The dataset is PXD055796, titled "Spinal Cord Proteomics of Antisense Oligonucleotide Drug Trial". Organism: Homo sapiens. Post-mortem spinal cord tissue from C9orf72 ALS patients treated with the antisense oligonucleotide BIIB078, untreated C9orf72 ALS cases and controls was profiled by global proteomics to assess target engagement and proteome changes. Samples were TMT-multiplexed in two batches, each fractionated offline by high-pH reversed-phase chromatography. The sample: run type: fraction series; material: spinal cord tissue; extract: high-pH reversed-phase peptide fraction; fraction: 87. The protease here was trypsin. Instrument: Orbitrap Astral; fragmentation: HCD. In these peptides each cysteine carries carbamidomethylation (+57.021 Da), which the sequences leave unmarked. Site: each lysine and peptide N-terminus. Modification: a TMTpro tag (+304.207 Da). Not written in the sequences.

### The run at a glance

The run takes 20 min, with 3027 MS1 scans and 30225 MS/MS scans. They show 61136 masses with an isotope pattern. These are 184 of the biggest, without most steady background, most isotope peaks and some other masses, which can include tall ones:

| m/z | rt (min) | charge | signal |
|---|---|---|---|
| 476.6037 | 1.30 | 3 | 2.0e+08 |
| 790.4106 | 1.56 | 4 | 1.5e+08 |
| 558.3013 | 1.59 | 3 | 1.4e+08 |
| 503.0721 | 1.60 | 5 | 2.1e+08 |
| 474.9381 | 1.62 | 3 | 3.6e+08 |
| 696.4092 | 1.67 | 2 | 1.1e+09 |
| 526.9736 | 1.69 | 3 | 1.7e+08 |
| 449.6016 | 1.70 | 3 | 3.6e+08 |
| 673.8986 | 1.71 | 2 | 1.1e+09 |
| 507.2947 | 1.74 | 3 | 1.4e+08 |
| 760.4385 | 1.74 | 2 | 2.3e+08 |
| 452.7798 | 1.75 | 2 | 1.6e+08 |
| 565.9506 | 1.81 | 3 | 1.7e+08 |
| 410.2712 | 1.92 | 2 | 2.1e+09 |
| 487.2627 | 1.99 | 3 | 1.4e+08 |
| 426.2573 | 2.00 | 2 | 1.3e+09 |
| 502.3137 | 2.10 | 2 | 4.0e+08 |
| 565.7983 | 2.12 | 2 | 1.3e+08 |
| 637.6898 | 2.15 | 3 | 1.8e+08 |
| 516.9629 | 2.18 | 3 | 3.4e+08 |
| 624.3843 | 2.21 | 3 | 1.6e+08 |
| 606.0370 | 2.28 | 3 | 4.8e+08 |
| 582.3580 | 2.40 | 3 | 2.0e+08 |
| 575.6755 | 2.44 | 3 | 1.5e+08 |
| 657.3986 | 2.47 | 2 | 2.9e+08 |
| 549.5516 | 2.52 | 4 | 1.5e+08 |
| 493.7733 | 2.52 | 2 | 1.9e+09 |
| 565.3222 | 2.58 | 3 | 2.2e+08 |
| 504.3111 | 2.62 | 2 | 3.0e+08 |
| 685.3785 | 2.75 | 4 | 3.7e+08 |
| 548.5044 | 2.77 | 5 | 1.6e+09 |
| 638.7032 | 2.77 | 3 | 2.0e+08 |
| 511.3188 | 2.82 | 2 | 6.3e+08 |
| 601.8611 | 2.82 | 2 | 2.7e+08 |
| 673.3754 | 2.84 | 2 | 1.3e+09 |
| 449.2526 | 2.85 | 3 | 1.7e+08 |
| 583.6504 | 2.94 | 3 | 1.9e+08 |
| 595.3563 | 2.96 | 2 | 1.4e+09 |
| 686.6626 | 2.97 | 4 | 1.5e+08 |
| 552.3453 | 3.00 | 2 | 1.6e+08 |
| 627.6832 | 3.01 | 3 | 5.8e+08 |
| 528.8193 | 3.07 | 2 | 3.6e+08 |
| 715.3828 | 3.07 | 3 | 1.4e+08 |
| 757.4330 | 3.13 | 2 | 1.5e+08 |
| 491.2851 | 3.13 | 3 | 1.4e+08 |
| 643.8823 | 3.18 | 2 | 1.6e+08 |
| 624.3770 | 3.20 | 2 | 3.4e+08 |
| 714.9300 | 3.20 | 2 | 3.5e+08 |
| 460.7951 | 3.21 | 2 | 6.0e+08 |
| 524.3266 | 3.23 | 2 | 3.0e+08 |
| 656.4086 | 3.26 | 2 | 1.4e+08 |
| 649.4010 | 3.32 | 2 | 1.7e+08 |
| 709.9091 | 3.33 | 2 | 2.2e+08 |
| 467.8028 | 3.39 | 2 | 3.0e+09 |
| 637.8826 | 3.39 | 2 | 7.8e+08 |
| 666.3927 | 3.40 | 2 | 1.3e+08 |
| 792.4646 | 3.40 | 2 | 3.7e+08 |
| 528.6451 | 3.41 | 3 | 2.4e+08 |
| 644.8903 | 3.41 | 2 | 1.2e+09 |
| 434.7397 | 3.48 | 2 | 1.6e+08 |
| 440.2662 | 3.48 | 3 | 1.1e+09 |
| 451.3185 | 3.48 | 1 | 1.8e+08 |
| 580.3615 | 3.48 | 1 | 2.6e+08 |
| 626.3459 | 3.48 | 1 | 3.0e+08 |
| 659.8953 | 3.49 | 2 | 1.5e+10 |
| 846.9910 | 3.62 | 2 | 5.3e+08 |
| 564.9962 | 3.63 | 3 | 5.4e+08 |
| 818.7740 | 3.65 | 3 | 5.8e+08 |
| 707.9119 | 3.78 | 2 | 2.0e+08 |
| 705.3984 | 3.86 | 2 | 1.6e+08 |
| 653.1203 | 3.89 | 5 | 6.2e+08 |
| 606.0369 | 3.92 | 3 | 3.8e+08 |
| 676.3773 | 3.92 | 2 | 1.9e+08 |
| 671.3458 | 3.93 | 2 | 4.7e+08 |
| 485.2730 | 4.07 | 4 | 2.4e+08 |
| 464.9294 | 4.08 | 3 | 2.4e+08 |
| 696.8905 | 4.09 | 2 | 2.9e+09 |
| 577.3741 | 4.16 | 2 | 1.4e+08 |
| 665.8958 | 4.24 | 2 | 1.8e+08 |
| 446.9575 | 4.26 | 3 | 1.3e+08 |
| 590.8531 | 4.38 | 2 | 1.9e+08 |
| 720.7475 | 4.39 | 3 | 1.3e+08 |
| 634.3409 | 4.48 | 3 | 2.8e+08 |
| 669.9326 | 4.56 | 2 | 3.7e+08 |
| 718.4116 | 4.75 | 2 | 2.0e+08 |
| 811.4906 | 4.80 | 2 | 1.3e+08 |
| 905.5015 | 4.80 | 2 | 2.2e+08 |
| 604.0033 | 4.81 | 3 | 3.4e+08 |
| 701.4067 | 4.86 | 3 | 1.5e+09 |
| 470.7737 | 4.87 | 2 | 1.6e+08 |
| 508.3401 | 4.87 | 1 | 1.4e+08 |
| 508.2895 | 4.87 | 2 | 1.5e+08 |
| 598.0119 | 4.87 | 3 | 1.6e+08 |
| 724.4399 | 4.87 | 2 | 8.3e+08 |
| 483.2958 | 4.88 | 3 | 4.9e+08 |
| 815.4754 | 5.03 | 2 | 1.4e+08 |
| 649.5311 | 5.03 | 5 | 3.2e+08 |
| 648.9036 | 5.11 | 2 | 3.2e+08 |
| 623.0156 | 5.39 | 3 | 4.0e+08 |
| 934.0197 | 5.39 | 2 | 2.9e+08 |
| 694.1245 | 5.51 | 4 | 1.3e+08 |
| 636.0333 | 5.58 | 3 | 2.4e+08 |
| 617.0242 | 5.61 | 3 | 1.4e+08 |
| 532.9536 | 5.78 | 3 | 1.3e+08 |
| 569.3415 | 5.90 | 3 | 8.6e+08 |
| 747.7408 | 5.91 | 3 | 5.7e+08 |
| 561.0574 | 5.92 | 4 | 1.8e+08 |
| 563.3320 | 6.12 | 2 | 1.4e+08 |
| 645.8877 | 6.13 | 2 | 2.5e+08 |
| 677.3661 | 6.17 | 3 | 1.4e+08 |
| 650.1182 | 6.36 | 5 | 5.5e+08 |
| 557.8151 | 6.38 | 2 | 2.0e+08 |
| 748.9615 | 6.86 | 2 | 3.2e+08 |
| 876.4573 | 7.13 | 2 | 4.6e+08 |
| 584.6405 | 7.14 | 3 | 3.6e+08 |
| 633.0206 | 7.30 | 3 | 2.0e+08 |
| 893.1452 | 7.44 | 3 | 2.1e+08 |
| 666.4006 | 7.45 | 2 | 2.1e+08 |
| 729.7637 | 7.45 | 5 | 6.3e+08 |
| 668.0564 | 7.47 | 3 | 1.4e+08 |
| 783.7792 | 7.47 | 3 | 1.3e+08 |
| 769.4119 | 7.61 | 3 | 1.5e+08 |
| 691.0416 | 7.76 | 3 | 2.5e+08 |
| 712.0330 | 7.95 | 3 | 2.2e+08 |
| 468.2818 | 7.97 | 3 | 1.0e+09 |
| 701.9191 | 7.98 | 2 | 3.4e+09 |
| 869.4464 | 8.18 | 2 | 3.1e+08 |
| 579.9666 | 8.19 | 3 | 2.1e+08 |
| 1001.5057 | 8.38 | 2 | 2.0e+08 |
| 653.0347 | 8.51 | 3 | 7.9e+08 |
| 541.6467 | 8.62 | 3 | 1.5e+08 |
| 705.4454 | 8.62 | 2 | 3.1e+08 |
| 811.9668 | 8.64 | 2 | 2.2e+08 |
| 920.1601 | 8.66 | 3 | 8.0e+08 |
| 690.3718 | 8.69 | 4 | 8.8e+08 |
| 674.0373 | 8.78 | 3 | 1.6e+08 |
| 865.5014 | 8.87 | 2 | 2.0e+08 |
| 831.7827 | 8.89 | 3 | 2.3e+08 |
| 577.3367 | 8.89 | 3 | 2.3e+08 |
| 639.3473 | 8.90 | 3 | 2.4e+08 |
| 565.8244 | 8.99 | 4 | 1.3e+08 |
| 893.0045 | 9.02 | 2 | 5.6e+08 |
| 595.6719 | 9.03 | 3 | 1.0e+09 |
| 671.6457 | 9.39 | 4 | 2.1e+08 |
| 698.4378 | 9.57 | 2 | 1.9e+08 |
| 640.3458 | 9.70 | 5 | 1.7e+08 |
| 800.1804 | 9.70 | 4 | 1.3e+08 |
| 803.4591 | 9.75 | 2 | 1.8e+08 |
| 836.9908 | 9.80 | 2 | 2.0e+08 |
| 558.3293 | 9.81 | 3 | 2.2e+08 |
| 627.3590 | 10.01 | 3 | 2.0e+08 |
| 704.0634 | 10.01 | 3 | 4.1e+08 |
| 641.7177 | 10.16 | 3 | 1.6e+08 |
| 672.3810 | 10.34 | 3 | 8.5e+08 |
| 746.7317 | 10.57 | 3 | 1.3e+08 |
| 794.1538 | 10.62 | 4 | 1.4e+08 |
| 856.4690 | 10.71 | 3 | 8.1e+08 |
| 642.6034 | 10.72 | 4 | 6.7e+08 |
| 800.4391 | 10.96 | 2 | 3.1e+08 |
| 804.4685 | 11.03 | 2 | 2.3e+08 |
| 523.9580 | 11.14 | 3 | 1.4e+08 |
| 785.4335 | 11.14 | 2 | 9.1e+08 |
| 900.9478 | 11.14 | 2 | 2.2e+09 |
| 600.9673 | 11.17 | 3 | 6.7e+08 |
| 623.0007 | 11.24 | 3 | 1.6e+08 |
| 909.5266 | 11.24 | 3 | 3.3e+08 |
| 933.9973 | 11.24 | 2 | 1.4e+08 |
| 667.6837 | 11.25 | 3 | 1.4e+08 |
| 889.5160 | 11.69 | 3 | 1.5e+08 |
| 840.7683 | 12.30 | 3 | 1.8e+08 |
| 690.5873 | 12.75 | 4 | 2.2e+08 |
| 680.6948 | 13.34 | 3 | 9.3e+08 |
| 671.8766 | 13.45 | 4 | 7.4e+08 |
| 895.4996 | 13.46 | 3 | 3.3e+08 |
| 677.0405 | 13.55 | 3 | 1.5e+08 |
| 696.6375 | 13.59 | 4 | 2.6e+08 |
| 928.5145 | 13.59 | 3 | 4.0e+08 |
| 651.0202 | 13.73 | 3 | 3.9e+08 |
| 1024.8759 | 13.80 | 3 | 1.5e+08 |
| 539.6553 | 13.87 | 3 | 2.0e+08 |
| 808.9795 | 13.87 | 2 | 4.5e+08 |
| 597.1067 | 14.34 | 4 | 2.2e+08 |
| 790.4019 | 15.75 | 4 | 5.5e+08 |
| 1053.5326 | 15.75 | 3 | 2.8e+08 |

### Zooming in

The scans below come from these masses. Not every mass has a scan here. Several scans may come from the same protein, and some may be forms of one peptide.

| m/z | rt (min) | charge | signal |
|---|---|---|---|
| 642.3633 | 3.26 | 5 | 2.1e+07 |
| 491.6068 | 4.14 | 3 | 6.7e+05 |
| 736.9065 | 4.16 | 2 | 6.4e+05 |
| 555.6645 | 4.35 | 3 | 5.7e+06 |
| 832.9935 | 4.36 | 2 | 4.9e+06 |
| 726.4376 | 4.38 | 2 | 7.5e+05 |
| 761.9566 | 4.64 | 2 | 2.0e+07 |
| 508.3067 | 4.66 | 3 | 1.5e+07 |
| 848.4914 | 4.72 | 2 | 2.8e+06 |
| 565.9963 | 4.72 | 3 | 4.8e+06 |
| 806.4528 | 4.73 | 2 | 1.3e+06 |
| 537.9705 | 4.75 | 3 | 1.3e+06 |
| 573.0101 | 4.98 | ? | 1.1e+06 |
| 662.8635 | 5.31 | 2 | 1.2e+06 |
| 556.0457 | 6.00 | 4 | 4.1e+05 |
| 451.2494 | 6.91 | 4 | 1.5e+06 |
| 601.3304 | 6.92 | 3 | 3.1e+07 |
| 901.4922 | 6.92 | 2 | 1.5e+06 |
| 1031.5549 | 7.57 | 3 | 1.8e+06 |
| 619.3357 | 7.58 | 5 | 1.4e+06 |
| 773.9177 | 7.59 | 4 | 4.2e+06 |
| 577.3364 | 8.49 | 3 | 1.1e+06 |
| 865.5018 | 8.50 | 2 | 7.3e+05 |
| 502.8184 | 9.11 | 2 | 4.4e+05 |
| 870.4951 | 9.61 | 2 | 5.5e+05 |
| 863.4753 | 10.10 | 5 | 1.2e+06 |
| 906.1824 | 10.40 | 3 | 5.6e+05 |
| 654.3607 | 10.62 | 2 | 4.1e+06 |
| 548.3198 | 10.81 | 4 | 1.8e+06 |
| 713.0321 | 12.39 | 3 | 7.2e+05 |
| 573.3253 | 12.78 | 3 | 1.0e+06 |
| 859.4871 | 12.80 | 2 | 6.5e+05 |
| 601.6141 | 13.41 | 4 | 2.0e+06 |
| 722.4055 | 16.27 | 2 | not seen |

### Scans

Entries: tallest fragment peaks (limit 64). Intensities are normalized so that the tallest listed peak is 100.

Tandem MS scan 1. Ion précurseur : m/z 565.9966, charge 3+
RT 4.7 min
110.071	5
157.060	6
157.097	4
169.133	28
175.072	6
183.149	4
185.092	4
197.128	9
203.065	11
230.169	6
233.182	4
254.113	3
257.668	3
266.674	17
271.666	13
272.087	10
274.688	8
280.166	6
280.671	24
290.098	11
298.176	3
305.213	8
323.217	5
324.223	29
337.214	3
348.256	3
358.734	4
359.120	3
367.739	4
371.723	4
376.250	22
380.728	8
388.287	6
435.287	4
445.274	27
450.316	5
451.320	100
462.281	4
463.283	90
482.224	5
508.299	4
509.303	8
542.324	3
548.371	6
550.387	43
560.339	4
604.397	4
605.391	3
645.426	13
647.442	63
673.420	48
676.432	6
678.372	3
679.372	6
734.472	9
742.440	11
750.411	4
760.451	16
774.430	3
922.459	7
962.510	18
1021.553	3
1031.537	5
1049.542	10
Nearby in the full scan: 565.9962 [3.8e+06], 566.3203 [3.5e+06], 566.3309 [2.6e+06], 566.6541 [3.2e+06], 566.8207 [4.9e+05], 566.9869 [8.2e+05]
Top candidate: ASPLSSDSPVK, 99%
Source protein: C2 domain-containing protein 2 (C2CD2, Q9Y426)
Labelled peaks:
| m/z | ion |
|---|---|
| 451.320 | y1 |
| 463.283 | b2 |
| 647.442 | y3 |
| 673.420 | b4 |
| 550.387 | y2 |
| 324.223 | y3++ |
| 169.133 | PV-CO internal |
| 445.274 | b2-H2O |
| 376.250 | b1 |
| 962.510 | b7 |
| 760.451 | b5 |
| 645.426 | a4 |
| 290.098 | SSD internal |
| 742.440 | b5-H2O |
| 203.065 | SD internal |
| 1049.542 | b8 |
| 272.087 | SSD-H2O internal |
| 197.128 | PV internal |
| 734.472 | y4 |
| 305.213 | whole tag |
| 175.072 | SS internal |
| 157.060 | SS-H2O internal |
| 280.166 | SPL-H2O internal |
| 1031.537 | b8-H2O |
| 185.092 | SP internal |
| 435.287 | a2 |
| 560.339 | b3 |
| 358.734 | y4-H2O++ |
| 367.739 | y4++ |
| 157.097 | SP-CO internal |
| 348.256 | a1 |
| 1021.553 | a8 |
| 298.176 | SPL internal |
| 542.324 | b3-H2O |

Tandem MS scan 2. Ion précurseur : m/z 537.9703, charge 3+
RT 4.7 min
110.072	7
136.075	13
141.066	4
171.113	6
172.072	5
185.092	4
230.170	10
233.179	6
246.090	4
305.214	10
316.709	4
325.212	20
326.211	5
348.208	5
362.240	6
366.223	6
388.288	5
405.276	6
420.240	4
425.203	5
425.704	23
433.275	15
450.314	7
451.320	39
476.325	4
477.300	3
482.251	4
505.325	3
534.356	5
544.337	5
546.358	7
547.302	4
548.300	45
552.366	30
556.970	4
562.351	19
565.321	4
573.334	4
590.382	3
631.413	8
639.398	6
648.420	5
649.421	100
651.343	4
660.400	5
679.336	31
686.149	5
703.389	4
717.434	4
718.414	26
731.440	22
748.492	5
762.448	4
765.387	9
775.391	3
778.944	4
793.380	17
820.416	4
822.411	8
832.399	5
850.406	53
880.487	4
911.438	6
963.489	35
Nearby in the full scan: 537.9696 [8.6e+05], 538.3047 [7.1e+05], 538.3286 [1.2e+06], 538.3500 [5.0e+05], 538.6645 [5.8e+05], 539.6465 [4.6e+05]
Top candidate: GADMNGLPTK, 99%
Source protein: UPF0729 protein C18orf32 (C18orf32, Q8TCD1)
Labelled peaks:
| m/z | ion |
|---|---|
| 649.421 | y3 |
| 850.406 | b6 |
| 548.300 | b3 |
| 451.320 | y1 |
| 963.489 | b7 |
| 679.336 | b4 |
| 552.366 | y2 |
| 325.212 | y3++ |
| 793.380 | b5 |
| 433.275 | b2 |
| 305.214 | whole tag |
| 765.387 | a5 |
| 631.413 | y3-H2O |
| 822.411 | a6 |
| 405.276 | a2 |
| 362.240 | b1 |
| 171.113 | GL internal |
| 832.399 | b6-H2O |
| 172.072 | NG internal |
| 534.356 | y2-H2O |
| 246.090 | MN internal |
| 651.343 | a4 |

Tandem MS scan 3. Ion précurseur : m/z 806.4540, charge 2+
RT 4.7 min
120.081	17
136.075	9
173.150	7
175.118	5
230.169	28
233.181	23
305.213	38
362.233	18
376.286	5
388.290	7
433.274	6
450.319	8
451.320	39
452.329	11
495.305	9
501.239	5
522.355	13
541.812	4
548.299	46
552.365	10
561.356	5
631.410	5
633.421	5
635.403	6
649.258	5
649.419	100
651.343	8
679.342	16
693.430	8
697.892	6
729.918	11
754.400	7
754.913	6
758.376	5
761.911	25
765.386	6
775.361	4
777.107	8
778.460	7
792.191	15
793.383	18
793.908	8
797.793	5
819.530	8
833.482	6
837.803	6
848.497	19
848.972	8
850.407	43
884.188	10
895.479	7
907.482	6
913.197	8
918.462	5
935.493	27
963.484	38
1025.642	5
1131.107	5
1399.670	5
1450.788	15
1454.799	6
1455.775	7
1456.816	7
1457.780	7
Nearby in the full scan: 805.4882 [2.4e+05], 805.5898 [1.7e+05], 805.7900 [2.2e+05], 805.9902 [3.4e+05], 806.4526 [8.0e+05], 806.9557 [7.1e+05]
Same neutral mass as scan 2, in a different charge state and at about the same time. Recurring here: that scan's b3, b4, b5, b6, b7, y1, y2 and y3.
Top candidate: GADMNGLPTK, 99%
Source protein: UPF0729 protein C18orf32 (C18orf32, Q8TCD1)
Labelled peaks:
| m/z | ion |
|---|---|
| 649.419 | y3 |
| 548.299 | b3 |
| 850.407 | b6 |
| 451.320 | y1 |
| 963.484 | b7 |
| 305.213 | whole tag |
| 935.493 | a7 |
| 793.383 | b5 |
| 362.233 | b1 |
| 679.342 | b4 |
| 552.365 | y2 |
| 819.530 | y5 |
| 651.343 | a4 |
| 433.274 | b2 |
| 765.386 | a5 |
| 631.410 | y3-H2O |
| 775.361 | b5-H2O |

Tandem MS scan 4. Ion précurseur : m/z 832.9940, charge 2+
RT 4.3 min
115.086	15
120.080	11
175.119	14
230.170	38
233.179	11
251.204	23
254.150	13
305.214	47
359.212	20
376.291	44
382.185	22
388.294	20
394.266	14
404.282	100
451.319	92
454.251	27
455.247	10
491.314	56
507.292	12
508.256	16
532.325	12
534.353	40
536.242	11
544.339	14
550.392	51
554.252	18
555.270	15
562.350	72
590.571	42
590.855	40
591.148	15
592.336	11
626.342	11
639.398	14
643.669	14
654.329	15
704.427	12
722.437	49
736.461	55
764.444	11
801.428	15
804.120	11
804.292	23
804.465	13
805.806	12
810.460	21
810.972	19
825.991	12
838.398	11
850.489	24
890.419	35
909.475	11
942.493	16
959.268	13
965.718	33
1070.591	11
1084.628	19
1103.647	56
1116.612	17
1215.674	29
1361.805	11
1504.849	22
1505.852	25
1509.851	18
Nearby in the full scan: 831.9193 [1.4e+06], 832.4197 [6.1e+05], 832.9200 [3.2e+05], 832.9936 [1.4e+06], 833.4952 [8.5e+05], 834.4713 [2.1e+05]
Top candidate: VSAPGVQGDVK, 99%
Source protein: Neuroblast differentiation-associated protein AHNAK (AHNAK, Q09666)
Labelled peaks:
| m/z | ion |
|---|---|
| 404.282 | b1 |
| 451.319 | y1 |
| 562.350 | b3 |
| 1103.647 | y8 |
| 491.314 | b2 |
| 550.392 | y2 |
| 722.437 | y4 |
| 305.214 | whole tag |
| 376.291 | a1 |
| 534.353 | a3 |
| 850.489 | y5 |
| 554.252 | PGVQGD internal |
| 544.339 | b3-H2O |
| 254.150 | PGV internal |
| 704.427 | y4-H2O |

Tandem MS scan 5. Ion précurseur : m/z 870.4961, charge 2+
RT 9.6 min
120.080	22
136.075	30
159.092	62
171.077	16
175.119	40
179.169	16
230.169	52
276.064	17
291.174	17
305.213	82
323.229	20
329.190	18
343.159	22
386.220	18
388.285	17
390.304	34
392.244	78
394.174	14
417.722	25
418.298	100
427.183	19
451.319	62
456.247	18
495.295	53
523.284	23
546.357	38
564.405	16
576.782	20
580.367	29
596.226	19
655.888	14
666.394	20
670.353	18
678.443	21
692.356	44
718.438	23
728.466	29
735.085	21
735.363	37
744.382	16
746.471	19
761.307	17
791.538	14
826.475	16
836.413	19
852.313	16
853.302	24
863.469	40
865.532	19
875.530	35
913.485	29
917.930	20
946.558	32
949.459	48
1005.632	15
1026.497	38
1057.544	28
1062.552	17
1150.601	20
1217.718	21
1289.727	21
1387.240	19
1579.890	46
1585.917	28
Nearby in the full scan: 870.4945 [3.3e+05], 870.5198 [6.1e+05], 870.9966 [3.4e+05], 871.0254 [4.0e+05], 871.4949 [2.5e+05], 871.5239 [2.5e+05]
Top candidate: SMPDVDLNLK, 99%
Source protein: Neuroblast differentiation-associated protein AHNAK (AHNAK, Q09666)
Labelled peaks:
| m/z | ion |
|---|---|
| 305.213 | whole tag |
| 392.244 | b1 |
| 451.319 | y1 |
| 495.295 | a2 |
| 949.459 | b6 |
| 735.363 | b4 |
| 523.284 | b2 |
| 343.159 | DLN internal |
| 678.443 | y3 |
| 1217.718 | y8 |
| 427.183 | PDVD internal |
| 456.247 | DLNL internal |
| 1062.552 | b7 |
| 564.405 | y2 |
| 1005.632 | y6 |
| 791.538 | y4 |

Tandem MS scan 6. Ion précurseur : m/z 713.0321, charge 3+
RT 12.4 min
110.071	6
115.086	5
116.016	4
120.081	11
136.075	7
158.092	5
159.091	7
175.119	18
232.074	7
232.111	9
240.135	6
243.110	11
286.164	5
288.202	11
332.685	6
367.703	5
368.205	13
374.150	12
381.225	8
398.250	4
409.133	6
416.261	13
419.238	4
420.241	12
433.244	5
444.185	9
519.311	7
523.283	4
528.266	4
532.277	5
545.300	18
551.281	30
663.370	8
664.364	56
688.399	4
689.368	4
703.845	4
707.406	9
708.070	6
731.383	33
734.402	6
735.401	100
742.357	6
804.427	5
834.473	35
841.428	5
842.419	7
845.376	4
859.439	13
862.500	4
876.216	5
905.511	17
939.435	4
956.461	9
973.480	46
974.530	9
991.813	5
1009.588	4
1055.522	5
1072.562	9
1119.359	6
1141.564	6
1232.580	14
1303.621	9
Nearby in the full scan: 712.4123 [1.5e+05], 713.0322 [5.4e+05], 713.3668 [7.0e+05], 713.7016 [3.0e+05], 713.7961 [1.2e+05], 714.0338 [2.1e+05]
Top candidate: DMLAVACVNQWEQLR, 99%
Source protein: E3 ubiquitin-protein ligase TRIM47 (TRIM47, Q96LD4)
Labelled peaks:
| m/z | ion |
|---|---|
| 735.401 | b4 |
| 664.364 | b3 |
| 973.480 | y7 |
| 834.473 | b5 |
| 731.383 | y5 |
| 551.281 | b2 |
| 545.300 | y4 |
| 175.119 | y1 |
| 905.511 | b6 |
| 1232.580 | y9 |
| 416.261 | y3 |
| 859.439 | y6 |
| 374.150 | CVN internal |
| 420.241 | b1 |
| 243.110 | NQ internal |
| 288.202 | y2 |
| 1303.621 | y10 |
| 707.406 | a4 |
| 1072.562 | y8 |
| 956.461 | y7-NH3 |
| 444.185 | QWE internal |
| 159.091 | W immonium |
| 842.419 | y6-NH3 |
| 232.074 | AC internal |
| 841.428 | y6-H2O |
| 1055.522 | y8-NH3 |
| 158.092 | y1-NH3 |
| 398.250 | y3-H2O |
| 523.283 | a2 |
| 528.266 | y8-NH3++ |

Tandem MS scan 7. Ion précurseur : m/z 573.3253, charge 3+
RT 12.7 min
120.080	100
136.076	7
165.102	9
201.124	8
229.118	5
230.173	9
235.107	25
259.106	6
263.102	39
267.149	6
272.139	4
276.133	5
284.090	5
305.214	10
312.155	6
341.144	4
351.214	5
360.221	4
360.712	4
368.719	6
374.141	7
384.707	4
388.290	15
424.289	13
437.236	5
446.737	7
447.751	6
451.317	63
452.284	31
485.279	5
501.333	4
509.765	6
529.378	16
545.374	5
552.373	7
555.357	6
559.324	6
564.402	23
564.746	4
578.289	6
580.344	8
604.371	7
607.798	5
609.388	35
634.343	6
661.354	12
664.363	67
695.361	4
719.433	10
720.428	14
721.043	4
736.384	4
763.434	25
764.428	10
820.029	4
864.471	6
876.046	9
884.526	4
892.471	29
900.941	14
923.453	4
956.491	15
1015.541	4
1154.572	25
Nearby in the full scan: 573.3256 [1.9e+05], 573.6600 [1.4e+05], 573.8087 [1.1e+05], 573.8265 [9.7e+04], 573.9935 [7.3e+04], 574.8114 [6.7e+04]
Top candidate: FPDVEFDIK, 99%
Source protein: Neuroblast differentiation-associated protein AHNAK (AHNAK, Q09666)
Labelled peaks:
| m/z | ion |
|---|---|
| 120.080 | F immonium |
| 664.363 | b3 |
| 451.317 | y1 |
| 263.102 | FD internal |
| 452.284 | b1 |
| 892.471 | b5 |
| 235.107 | FD-CO internal |
| 1154.572 | b7 |
| 763.434 | b4 |
| 564.402 | y2 |
| 424.289 | a1 |
| 305.214 | whole tag |
| 201.124 | VE-CO internal |
| 312.155 | PDV internal |
| 229.118 | VE internal |

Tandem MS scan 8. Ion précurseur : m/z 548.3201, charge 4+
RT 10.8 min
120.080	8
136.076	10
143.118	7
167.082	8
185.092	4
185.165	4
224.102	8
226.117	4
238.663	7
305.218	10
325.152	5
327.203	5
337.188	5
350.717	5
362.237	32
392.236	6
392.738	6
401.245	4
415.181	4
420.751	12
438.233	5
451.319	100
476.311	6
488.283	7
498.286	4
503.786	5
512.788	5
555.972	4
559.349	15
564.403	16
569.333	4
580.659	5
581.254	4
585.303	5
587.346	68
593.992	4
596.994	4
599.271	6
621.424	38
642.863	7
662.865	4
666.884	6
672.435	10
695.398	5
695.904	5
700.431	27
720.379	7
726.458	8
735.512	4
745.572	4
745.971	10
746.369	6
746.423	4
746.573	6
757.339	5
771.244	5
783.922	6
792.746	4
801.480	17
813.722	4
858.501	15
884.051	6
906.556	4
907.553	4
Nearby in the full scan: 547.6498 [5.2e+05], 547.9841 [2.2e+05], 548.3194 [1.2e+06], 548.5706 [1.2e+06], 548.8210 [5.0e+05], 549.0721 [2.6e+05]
Top candidate: GPQITGPSLEGDLGLK, 99%
Source protein: Neuroblast differentiation-associated protein AHNAK (AHNAK, Q09666)
Labelled peaks:
| m/z | ion |
|---|---|
| 451.319 | y1 |
| 587.346 | b3 |
| 621.424 | y3 |
| 362.237 | b1 |
| 700.431 | b4 |
| 801.480 | b5 |
| 564.403 | y2 |
| 559.349 | a3 |
| 858.501 | b6 |
| 672.435 | a4 |
| 167.082 | PS-H2O internal |
| 666.884 | y10++ |
| 695.904 | y11++ M+1 |
| 695.398 | y11++ |
| 907.553 | y6 M+1 |
| 906.556 | y6 |
| 569.333 | b3-H2O |
| 226.117 | PQ internal |
| 415.181 | LEGD internal |
| 185.092 | PS internal |

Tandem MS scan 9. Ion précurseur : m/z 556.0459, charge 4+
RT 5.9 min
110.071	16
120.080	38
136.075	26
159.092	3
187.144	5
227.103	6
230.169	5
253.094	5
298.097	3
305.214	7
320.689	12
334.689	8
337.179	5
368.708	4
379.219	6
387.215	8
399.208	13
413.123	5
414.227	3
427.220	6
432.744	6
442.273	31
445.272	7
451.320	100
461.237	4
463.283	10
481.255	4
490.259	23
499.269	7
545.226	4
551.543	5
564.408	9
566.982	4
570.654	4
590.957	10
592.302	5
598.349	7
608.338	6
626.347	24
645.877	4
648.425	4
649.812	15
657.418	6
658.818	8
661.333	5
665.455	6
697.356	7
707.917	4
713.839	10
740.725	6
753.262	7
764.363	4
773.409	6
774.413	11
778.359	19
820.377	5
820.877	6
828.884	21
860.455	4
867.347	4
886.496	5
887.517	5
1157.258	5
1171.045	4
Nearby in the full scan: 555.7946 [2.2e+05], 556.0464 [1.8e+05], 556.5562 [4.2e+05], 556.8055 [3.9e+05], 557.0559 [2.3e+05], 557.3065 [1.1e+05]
Top candidate: ASYFICHDQETIK with an M+1 precursor, 99%
Source protein: Phosphopentomutase (PGM2, Q96G03)
Labelled peaks:
| m/z | ion |
|---|---|
| 451.320 | y1 |
| 120.080 | F immonium |
| 136.075 | Y immonium |
| 626.347 | b3 |
| 828.884 | b11++ |
| 778.359 | b10++ |
| 110.071 | H immonium |
| 649.812 | b8++ |
| 774.413 | b4 M+1 |
| 463.283 | b2 |
| 713.839 | b9++ |
| 564.408 | y2 |
| 598.349 | a3 |
| 445.272 | b2-H2O |
| 305.214 | whole tag |
| 773.409 | b4 |
| 608.338 | b3-H2O |
| 820.877 | b11-NH3++ M+1 |
| 740.725 | p+++ |
| 665.455 | y3 |
| 413.123 | CHD internal |
| 886.496 | b5 |
| 820.377 | b11-NH3++ |
| 253.094 | HD internal |
| 592.302 | b7++ |
| 551.543 | p-NH3++++ |
| 648.425 | y3-NH3 |
| 298.097 | CH internal |

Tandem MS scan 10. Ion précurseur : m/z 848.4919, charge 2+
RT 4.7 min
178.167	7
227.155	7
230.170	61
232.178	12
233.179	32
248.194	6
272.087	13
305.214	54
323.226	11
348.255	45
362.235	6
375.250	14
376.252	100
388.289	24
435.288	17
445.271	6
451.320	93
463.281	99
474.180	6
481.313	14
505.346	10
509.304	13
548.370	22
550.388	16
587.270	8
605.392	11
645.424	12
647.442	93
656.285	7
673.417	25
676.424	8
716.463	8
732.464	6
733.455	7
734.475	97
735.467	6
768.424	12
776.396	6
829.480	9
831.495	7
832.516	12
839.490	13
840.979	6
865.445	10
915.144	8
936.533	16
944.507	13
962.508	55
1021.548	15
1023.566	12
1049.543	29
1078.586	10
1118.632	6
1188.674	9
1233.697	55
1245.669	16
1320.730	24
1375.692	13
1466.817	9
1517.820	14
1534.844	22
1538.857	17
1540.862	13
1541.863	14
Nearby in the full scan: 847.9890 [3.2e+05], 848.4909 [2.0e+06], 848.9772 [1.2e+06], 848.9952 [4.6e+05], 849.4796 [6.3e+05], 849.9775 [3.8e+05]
Same neutral mass as scan 1, at another charge and at about the same time. The peaks in common include that scan's b2, b4, b7, b8, y1, y2, y3 and y4.
Top candidate: ASPLSSDSPVK, 99%
Source protein: C2 domain-containing protein 2 (C2CD2, Q9Y426)
Labelled peaks:
| m/z | ion |
|---|---|
| 376.252 | b1 |
| 463.281 | b2 |
| 734.475 | y4 |
| 451.320 | y1 |
| 647.442 | y3 |
| 1233.697 | y9 |
| 962.508 | b7 |
| 305.214 | whole tag |
| 348.255 | a1 |
| 1049.543 | b8 |
| 673.417 | b4 |
| 1320.730 | y10 |
| 435.288 | a2 |
| 1245.669 | b10 |
| 550.388 | y2 |
| 936.533 | y6 |
| 1021.548 | a8 |
| 944.507 | b7-H2O |
| 839.490 | p-H2O++ |
| 645.424 | a4 |
| 1023.566 | y7 |
| 829.480 | b6-H2O |
| 587.270 | PLSSDS internal |
| 716.463 | y4-H2O |
| 831.495 | y5-H2O |
| 1118.632 | y8-H2O |
| 445.271 | b2-H2O |

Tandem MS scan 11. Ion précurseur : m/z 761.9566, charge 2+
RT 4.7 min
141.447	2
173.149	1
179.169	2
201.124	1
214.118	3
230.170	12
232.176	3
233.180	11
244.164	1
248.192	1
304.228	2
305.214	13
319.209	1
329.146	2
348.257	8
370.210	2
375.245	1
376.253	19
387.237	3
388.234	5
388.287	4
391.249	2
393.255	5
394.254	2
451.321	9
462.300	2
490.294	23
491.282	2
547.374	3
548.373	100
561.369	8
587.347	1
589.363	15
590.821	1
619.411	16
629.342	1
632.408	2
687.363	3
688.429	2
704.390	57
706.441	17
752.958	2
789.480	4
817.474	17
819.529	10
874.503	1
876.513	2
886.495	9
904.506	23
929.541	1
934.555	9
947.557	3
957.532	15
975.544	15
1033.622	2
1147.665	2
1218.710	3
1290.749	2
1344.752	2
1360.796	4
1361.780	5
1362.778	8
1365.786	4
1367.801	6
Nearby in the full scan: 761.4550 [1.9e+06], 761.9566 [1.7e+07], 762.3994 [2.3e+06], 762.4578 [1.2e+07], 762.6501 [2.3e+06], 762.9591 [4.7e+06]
Top candidate: ANVDISAPK, 99%
Source protein: Neuroblast differentiation-associated protein AHNAK (AHNAK, Q09666)
Labelled peaks:
| m/z | ion |
|---|---|
| 548.373 | y2 |
| 704.390 | b4 |
| 490.294 | b2 |
| 904.506 | b6 |
| 376.253 | b1 |
| 817.474 | b5 |
| 706.441 | y4 |
| 619.411 | y3 |
| 975.544 | b7 |
| 957.532 | b7-H2O |
| 589.363 | b3 |
| 305.214 | whole tag |
| 819.529 | y5 |
| 886.495 | b6-H2O |
| 451.321 | y1 |
| 934.555 | y6 |
| 348.257 | a1 |
| 561.369 | a3 |
| 789.480 | a5 |
| 214.118 | NV internal |
| 687.363 | b4-NH3 |
| 462.300 | a2 |
| 876.513 | a6 |
| 752.958 | p-H2O++ |
| 329.146 | NVD internal |
| 688.429 | y4-H2O |
| 1033.622 | y7 |
| 1147.665 | y8 |
| 201.124 | IS internal |

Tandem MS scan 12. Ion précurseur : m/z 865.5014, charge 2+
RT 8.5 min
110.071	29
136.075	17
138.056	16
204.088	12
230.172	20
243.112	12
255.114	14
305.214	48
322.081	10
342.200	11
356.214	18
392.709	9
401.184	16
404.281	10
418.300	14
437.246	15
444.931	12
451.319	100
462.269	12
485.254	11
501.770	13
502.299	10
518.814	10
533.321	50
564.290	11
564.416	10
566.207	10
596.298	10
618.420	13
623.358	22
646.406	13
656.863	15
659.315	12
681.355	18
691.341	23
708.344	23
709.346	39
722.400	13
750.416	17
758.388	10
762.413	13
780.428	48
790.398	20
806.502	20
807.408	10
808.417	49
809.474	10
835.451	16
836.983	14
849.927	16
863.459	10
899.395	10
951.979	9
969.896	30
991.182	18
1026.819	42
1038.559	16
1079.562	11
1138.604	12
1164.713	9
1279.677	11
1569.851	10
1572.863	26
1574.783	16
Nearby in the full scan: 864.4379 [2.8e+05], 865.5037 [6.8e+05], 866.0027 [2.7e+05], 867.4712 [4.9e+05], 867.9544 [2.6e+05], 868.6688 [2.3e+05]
Top candidate: LDLYDNQIK, 99%
Source protein: Protein phosphatase 1 regulatory subunit 7 (PPP1R7, Q15435)
Labelled peaks:
| m/z | ion |
|---|---|
| 451.319 | y1 |
| 533.321 | b2 |
| 305.214 | whole tag |
| 806.502 | y4 |
| 136.075 | Y immonium |
| 1038.559 | b6 |
| 656.863 | y8++ |
| 418.300 | b1 |
| 646.406 | b3 |
| 618.420 | a3 |
| 1279.677 | b8 |
| 809.474 | b4 |

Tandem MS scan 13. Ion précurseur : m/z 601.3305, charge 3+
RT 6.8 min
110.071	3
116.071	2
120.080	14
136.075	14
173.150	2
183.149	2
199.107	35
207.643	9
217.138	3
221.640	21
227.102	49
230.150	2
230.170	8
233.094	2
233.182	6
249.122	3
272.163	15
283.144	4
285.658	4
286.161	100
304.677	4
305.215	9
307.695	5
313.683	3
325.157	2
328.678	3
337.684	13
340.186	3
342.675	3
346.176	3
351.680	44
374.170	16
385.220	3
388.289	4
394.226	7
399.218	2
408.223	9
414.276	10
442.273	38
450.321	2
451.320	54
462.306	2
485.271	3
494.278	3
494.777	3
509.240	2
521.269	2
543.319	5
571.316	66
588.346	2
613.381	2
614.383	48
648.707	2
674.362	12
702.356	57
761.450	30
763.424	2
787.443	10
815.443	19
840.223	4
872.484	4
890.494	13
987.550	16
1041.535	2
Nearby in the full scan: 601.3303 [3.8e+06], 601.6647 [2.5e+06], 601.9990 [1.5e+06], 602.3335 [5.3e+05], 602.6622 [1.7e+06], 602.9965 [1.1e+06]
Top candidate: HEMLPEFYK, 99%
Source protein: Cullin-associated NEDD8-dissociated protein 1 (CAND1, Q86VP6)
Labelled peaks:
| m/z | ion |
|---|---|
| 286.161 | b2++ |
| 571.316 | b2 |
| 702.356 | b3 |
| 451.320 | y1 |
| 227.102 | PE internal |
| 614.383 | y2 |
| 351.680 | b3++ |
| 442.273 | b1 |
| 199.107 | PE-CO internal |
| 761.450 | y3 |
| 221.640 | b1++ |
| 815.443 | b4 |
| 987.550 | y5 |
| 374.170 | PEF internal |
| 120.080 | F immonium |
| 136.075 | Y immonium |
| 890.494 | y4 |
| 674.362 | a3 |
| 787.443 | a4 |
| 414.276 | a1 |
| 305.215 | whole tag |
| 408.223 | b4++ |
| 543.319 | a2 |
| 307.695 | y2++ |
| 872.484 | y4-H2O |
| 340.186 | LPE internal |
| 342.675 | b3-H2O++ |
| 494.777 | y5++ M+1 |
| 485.271 | y5-H2O++ |
| 494.278 | y5++ |
| 110.071 | H immonium |
| 521.269 | b6++ |
| 1041.535 | b6 |
| 399.218 | b4-H2O++ |

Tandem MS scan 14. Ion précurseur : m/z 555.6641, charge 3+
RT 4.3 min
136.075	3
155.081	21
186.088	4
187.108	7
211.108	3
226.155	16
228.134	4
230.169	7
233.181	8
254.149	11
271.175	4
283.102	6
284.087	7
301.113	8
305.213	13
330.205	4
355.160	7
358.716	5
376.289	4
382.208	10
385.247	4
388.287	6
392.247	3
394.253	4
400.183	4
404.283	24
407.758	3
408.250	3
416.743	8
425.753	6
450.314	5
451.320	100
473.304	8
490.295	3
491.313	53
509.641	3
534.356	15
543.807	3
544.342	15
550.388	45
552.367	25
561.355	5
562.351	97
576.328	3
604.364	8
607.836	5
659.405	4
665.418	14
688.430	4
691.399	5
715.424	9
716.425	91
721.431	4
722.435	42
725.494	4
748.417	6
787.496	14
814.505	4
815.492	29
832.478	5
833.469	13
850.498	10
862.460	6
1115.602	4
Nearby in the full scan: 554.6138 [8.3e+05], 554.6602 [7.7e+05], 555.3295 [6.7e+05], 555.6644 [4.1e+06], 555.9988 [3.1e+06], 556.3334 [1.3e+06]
Same neutral mass as scan 4, in a different charge state and at about the same time. Recurring here: scan 4's b1, b2, b3, y1, y2, y4 and y5.
Top candidate: VSAPGVQGDVK, 99%
Source protein: Neuroblast differentiation-associated protein AHNAK (AHNAK, Q09666)
Labelled peaks:
| m/z | ion |
|---|---|
| 451.320 | y1 |
| 562.351 | b3 |
| 716.425 | b5 |
| 491.313 | b2 |
| 550.388 | y2 |
| 722.435 | y4 |
| 815.492 | b6 |
| 404.283 | b1 |
| 155.081 | PG internal |
| 534.356 | a3 |
| 544.342 | b3-H2O |
| 787.496 | a6 |
| 665.418 | y3 |
| 305.213 | whole tag |
| 833.469 | y5-NH3 |
| 254.149 | PGV internal |
| 850.498 | y5 |
| 382.208 | PGVQ internal |
| 416.743 | y5-H2O++ |
| 301.113 | QGD internal |
| 473.304 | b2-H2O |
| 425.753 | y5++ |
| 832.478 | y5-H2O |
| 688.430 | a5 |
| 376.289 | a1 |
| 400.183 | VQGD internal |
| 1115.602 | b9 |
| 186.088 | QG internal |
| 228.134 | VQ internal |
| 659.405 | b4 |
| 543.807 | y8-NH3++ |

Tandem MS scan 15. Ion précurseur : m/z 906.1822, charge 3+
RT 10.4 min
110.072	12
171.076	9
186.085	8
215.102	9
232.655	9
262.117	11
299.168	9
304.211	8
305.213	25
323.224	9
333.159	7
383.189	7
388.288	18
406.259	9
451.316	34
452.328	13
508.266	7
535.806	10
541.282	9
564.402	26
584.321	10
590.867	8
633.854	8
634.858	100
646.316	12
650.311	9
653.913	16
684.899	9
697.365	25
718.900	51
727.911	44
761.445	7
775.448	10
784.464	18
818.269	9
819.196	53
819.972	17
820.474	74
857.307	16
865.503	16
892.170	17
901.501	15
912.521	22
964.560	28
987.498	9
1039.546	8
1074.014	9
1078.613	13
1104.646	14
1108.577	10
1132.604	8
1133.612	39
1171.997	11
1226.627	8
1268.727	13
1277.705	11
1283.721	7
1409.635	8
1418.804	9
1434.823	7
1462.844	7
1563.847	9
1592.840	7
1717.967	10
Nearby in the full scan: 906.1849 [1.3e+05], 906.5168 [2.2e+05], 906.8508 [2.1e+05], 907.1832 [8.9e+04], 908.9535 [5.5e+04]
Top candidate: MKGEVDVSLANVEGDLK, 99%
Source protein: Neuroblast differentiation-associated protein AHNAK (AHNAK, Q09666)
Labelled peaks:
| m/z | ion |
|---|---|
| 634.858 | b6++ |
| 718.900 | b8-H2O++ |
| 727.911 | b8++ |
| 1133.612 | b16++ |
| 451.316 | y1 |
| 964.560 | y6 |
| 564.402 | y2 |
| 305.213 | whole tag |
| 784.464 | b9++ |
| 819.972 | b10++ |
| 865.503 | y5 |
| 1268.727 | b6 |
| 1078.613 | y7 |
| 775.448 | b9-H2O++ |
| 215.102 | VD internal |
| 1563.847 | y12 |
| 299.168 | LAN internal |
| 1132.604 | y8-NH3 |
| 186.085 | AN internal |

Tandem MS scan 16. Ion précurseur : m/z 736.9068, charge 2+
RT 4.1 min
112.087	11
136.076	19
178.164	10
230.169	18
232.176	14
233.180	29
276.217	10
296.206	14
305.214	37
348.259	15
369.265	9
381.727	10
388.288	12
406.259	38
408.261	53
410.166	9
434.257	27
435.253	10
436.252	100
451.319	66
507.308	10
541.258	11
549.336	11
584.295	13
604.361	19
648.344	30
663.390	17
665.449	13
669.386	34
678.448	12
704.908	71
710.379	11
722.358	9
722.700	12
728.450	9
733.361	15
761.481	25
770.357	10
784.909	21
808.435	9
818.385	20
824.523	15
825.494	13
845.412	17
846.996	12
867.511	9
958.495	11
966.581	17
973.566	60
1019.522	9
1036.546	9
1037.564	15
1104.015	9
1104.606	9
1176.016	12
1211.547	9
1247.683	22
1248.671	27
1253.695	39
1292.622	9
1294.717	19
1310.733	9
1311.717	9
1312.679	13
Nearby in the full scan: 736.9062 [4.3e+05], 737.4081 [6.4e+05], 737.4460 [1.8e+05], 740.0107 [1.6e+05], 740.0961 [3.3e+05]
Top candidate: MPDM(+15.99)NIK, 95%
Source protein: Neuroblast differentiation-associated protein AHNAK (AHNAK, Q09666)
Labelled peaks:
| m/z | ion |
|---|---|
| 436.252 | b1 |
| 704.908 | p-CH4SO++ |
| 451.319 | y1 |
| 973.566 | y6-CH4SO |
| 408.261 | a1 |
| 305.214 | whole tag |
| 648.344 | b3 |
| 761.481 | y4-CH4SO |
| 845.412 | b5-CH4SO |
| 1037.564 | y6 |
| 825.494 | y4 |
| 678.448 | y3 |
| 958.495 | b6-CH4SO |

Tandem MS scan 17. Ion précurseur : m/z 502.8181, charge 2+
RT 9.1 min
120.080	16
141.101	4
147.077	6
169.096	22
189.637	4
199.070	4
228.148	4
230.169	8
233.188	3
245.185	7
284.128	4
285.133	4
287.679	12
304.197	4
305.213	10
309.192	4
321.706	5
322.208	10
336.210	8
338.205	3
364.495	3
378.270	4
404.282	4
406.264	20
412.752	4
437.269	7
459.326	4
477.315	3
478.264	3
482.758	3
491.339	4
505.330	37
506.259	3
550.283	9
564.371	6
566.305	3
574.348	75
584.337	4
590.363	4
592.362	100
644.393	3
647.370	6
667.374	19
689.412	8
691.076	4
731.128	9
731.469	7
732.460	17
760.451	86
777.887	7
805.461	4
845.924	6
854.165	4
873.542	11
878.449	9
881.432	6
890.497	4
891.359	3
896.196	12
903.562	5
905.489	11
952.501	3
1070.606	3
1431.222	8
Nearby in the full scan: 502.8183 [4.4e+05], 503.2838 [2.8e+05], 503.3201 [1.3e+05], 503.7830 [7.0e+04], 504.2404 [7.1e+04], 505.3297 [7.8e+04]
Top candidate: TVSPALI, 95%
Source protein: Cullin-associated NEDD8-dissociated protein 1 (CAND1, Q86VP6)
Labelled peaks:
| m/z | ion |
|---|---|
| 592.362 | b3 |
| 760.451 | b5 |
| 574.348 | b3-H2O |
| 505.330 | b2 |
| 169.096 | PA internal |
| 406.264 | b1 |
| 732.460 | a5 |
| 873.542 | b6 |
| 305.213 | whole tag |
| 689.412 | b4 |
| 245.185 | y2 |
| 564.371 | a3 |
| 378.270 | a1 |
| 141.101 | PA-CO internal |

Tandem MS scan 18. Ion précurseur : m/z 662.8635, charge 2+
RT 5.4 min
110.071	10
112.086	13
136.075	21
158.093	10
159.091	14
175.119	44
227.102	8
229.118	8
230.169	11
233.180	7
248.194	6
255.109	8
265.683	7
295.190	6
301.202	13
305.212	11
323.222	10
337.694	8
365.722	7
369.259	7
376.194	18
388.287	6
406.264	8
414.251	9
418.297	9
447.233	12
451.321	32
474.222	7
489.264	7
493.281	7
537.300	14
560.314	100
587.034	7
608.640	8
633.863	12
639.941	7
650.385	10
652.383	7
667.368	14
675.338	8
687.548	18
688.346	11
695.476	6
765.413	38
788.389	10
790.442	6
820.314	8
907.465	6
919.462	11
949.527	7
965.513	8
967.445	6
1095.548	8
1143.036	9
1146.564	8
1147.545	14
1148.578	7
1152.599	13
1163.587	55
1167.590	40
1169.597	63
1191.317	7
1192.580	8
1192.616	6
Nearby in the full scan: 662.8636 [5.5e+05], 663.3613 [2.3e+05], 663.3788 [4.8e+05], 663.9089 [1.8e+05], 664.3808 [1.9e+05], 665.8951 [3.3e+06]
Top candidate: TMLDIASNR, 99%
Source protein: Protein phosphatase 1 regulatory subunit 7 (PPP1R7, Q15435)
Labelled peaks:
| m/z | ion |
|---|---|
| 560.314 | y5 |
| 175.119 | y1 |
| 765.413 | b4 |
| 376.194 | y3 |
| 537.300 | b2 |
| 112.086 | R-NH3 immonium |
| 447.233 | y4 |
| 305.212 | whole tag |
| 919.462 | y8 |
| 650.385 | b3 |
| 158.093 | y1-NH3 |
| 675.338 | y6 |
| 406.264 | b1 |
| 949.527 | b6 |

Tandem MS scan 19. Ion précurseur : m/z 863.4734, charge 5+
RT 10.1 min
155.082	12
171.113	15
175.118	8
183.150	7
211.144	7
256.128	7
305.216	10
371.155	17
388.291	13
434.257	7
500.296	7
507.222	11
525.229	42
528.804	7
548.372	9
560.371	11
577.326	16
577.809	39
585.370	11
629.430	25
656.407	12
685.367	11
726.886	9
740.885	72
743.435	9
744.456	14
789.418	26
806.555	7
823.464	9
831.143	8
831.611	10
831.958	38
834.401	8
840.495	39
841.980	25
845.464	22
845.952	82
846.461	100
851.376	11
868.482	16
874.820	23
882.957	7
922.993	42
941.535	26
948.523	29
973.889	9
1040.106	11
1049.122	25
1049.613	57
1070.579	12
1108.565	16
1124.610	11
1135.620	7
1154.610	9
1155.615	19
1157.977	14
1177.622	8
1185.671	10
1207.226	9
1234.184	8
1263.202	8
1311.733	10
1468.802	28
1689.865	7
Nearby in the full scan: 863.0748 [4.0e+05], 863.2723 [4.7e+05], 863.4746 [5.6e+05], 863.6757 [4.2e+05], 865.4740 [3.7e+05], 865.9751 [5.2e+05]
Top candidate: ETPGRPPDPTGAPLPGPTGDPVKPTSLETPSAPLLSR with an M+2 precursor, 90%
Source protein: Patatin-like phospholipase domain-containing protein 6 (PNPLA6, Q8IY17)
Labelled peaks:
| m/z | ion |
|---|---|
| 846.461 | b14++ M+1 |
| 845.952 | b14++ |
| 740.885 | b12++ |
| 922.993 | b16++ |
| 525.229 | PGPTGD internal |
| 840.495 | y8 |
| 577.809 | b8++ |
| 948.523 | b23+++ |
| 1468.802 | y14 |
| 941.535 | y9 |
| 789.418 | b13++ |
| 1049.122 | y17++ |
| 629.430 | PVK internal |
| 845.464 | b5 |
| 1155.615 | b8 M+1 |
| 371.155 | DPTG internal |
| 744.456 | DPVK internal |
| 1157.977 | b29+++ |
| 155.082 | PG internal |
| 1070.579 | y10 |
| 656.407 | y6 |
| 585.370 | y5 |
| 1040.106 | y17-H2O++ |
| 1185.671 | y20++ |
| 305.216 | whole tag |
| 823.464 | y8-NH3 |
| 1154.610 | b8 |
| 743.435 | y7 |
| 1234.184 | y21++ |
| 175.118 | y1 |
| 256.128 | TPG internal |
| 211.144 | PL internal |
| 183.150 | PL-CO internal |
| 434.257 | b1 |

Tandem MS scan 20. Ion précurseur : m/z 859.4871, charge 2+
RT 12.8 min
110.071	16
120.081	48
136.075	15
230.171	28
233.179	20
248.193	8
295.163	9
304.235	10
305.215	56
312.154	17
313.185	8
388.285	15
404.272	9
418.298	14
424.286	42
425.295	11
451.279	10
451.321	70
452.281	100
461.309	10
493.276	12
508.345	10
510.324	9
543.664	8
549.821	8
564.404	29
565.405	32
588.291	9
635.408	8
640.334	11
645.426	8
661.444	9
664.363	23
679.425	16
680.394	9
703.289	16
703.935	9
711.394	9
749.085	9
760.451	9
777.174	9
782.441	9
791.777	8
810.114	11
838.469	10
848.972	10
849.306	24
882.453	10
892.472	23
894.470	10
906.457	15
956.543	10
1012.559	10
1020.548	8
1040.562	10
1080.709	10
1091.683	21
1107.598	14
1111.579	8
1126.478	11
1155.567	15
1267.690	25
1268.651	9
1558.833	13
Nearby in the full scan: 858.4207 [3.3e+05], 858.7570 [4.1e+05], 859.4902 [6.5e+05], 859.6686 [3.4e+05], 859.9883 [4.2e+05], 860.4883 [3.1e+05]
Same neutral mass as scan 7, at another charge and at about the same time. Shared peaks include that scan's b1, b3, b5, y1 and y2.
Top candidate: FPDVEFDIK, 99%
Source protein: Neuroblast differentiation-associated protein AHNAK (AHNAK, Q09666)
Labelled peaks:
| m/z | ion |
|---|---|
| 452.281 | b1 |
| 451.321 | y1 |
| 305.215 | whole tag |
| 120.081 | F immonium |
| 424.286 | a1 |
| 564.404 | y2 |
| 892.472 | b5 |
| 664.363 | b3 |
| 312.154 | PDV internal |
| 703.289 | PDVEFD internal |
| 679.425 | y3 |

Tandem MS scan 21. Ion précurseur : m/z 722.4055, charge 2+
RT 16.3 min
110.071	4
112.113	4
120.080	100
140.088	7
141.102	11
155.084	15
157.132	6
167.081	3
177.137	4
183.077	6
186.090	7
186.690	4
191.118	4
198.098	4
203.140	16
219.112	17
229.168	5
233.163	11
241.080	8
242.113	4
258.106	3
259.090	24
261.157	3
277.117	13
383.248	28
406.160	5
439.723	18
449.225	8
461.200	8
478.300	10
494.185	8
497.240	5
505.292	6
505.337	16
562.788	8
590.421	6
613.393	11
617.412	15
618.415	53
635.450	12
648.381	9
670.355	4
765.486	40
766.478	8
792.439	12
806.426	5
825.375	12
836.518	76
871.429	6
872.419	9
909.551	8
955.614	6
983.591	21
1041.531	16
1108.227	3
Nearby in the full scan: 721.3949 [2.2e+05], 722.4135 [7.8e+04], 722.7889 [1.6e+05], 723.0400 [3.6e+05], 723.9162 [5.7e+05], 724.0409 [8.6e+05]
Top candidate: TVLFAFEEAI, 99%
Source protein: Phosphopentomutase (PGM2, Q96G03)
Labelled peaks:
| m/z | ion |
|---|---|
| 120.080 | F immonium |
| 836.518 | b5 |
| 618.415 | b3 |
| 765.486 | b4 |
| 983.591 | b6 |
| 219.112 | FA internal |
| 203.140 | y2 |
| 505.337 | b2 |
| 277.117 | FE internal |
| 590.421 | a3 |
| 406.160 | FEE internal |
| 191.118 | FA-CO internal |

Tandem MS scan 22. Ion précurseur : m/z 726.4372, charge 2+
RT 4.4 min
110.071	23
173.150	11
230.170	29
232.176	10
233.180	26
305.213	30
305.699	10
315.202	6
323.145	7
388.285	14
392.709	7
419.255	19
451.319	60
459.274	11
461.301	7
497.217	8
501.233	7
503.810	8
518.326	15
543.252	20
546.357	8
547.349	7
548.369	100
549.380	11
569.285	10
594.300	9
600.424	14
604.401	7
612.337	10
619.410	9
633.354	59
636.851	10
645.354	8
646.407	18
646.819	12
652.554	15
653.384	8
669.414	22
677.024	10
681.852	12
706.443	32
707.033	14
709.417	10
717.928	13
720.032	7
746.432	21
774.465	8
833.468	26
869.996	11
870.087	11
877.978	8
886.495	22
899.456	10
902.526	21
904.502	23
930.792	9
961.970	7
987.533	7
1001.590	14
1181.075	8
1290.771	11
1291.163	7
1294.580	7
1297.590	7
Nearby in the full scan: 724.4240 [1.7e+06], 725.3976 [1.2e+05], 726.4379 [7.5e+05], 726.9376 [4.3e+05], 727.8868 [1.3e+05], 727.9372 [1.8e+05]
Against scan 11, this peptide measures about 71.04 Da lighter. The peaks in common include that scan's y1, y2, y3 and y4. Moved by the same mass: scan 11's b2 to 419.255 (b1 here), b3 to 518.326 (b2 here), b4 to 633.354 (b3 here), b5 to 746.432 (b4 here), b6 to 833.468 (b5 here).
Top candidate: NVDISAPK, 99%
Source protein: Neuroblast differentiation-associated protein AHNAK (AHNAK, Q09666)
Labelled peaks:
| m/z | ion |
|---|---|
| 548.369 | y2 |
| 451.319 | y1 |
| 633.354 | b3 |
| 706.443 | y4 |
| 305.213 | whole tag |
| 833.468 | b5 |
| 904.502 | b6 |
| 886.495 | b6-H2O |
| 746.432 | b4 |
| 419.255 | b1 |
| 518.326 | b2 |
| 717.928 | p-NH3++ |
| 459.274 | y6-NH3++ |
| 619.410 | y3 |

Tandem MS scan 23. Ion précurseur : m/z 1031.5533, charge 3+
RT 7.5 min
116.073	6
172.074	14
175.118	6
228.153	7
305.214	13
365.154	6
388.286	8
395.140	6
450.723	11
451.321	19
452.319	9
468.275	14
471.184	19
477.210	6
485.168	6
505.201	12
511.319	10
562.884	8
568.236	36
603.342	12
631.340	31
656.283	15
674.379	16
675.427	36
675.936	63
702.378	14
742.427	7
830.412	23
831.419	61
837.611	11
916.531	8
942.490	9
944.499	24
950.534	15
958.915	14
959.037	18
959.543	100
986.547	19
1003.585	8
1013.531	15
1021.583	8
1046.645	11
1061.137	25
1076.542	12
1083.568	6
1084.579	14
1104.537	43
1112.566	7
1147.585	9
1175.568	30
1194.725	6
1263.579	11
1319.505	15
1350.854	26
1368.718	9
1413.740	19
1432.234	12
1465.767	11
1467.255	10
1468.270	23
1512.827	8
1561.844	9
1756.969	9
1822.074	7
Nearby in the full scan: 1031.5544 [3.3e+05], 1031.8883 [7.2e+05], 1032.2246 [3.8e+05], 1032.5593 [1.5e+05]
Top candidate: YYAELCAPPGNSDPEQLKK, 99%
Source protein: Phosphopentomutase (PGM2, Q96G03)
Labelled peaks:
| m/z | ion |
|---|---|
| 959.543 | y12++ |
| 675.936 | y6++ |
| 831.419 | b4 |
| 1104.537 | b6 |
| 568.236 | PPGNSD internal |
| 631.340 | b2 |
| 1175.568 | b7 |
| 1350.854 | y6 |
| 944.499 | b5 |
| 986.547 | y13-NH3++ |
| 451.321 | y1 |
| 471.184 | PGNSD internal |
| 674.379 | a3 |
| 950.534 | y12-H2O++ |
| 702.378 | b3 |
| 468.275 | b1 |
| 305.214 | whole tag |
| 603.342 | a2 |
| 1076.542 | a6 |
| 562.884 | y4++ |

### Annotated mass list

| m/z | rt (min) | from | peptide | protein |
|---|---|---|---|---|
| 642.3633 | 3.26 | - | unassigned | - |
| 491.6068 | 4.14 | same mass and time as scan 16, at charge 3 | MPDM(+15.99)NIK | AHNAK |
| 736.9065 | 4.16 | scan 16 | MPDM(+15.99)NIK | AHNAK |
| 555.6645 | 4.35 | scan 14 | VSAPGVQGDVK | AHNAK |
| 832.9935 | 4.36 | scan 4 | VSAPGVQGDVK | AHNAK |
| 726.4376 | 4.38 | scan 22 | NVDISAPK | AHNAK |
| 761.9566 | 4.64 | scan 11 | ANVDISAPK | AHNAK |
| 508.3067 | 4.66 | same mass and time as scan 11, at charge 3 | ANVDISAPK | AHNAK |
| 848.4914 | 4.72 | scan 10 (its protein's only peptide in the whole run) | ASPLSSDSPVK | C2CD2 (rests on one peptide) |
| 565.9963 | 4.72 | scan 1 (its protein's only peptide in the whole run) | ASPLSSDSPVK | C2CD2 (rests on one peptide) |
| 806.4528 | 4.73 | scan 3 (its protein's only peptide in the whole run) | GADMNGLPTK | C18orf32 (rests on one peptide) |
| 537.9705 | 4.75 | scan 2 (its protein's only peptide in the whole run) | GADMNGLPTK | C18orf32 (rests on one peptide) |
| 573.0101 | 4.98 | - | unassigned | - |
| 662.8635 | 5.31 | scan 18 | TMLDIASNR | PPP1R7 |
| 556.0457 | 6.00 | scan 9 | ASYFICHDQETIK with an M+1 precursor | PGM2 |
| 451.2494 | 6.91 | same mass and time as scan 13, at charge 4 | HEMLPEFYK | CAND1 |
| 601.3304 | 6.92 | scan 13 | HEMLPEFYK | CAND1 |
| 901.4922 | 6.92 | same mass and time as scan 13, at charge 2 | HEMLPEFYK | CAND1 |
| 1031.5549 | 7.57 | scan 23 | YYAELCAPPGNSDPEQLKK | PGM2 |
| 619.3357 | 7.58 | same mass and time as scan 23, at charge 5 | YYAELCAPPGNSDPEQLKK | PGM2 |
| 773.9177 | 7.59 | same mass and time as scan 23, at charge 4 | YYAELCAPPGNSDPEQLKK | PGM2 |
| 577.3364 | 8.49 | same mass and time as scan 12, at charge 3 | LDLYDNQIK | PPP1R7 |
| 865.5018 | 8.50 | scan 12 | LDLYDNQIK | PPP1R7 |
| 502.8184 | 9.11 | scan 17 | TVSPALI | CAND1 |
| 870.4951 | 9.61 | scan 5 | SMPDVDLNLK | AHNAK |
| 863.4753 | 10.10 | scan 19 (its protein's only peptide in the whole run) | ETPGRPPDPTGAPLPGPTGDPVKPTSLETPSAPLLSR with an M+2 precursor | PNPLA6 (rests on one peptide) |
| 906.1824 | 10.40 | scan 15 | MKGEVDVSLANVEGDLK | AHNAK |
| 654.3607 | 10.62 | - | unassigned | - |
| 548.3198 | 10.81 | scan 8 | GPQITGPSLEGDLGLK | AHNAK |
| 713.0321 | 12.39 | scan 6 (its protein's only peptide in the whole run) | DMLAVACVNQWEQLR | TRIM47 (rests on one peptide) |
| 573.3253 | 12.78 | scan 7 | FPDVEFDIK | AHNAK |
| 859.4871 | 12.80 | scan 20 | FPDVEFDIK | AHNAK |
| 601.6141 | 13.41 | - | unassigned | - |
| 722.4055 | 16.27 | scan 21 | TVLFAFEEAI | PGM2 |

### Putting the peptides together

- Scans 4, 5, 7, 8, 11, 14, 15, 16, 20 and 22: 8 peptides of Neuroblast differentiation-associated protein AHNAK (AHNAK, Q09666). These scans cover residues 372-387, 520-530, 1025-1033, 1324-1333, 3233-3249, 3533-3539 and 5090-5098 of its 5890 residues.
- Scans 9, 21 and 23: 3 peptides of Phosphopentomutase (PGM2, Q96G03). These scans cover residues 418-427, 479-491 and 568-586 of its 612 residues.
- Scans 12 and 18: 2 peptides of Protein phosphatase 1 regulatory subunit 7 (PPP1R7, Q15435). These scans cover residues 125-133 and 277-285 of its 360 residues.
- Scans 13 and 17: 2 peptides of Cullin-associated NEDD8-dissociated protein 1 (CAND1, Q86VP6). These scans cover residues 365-380 of its 1230 residues.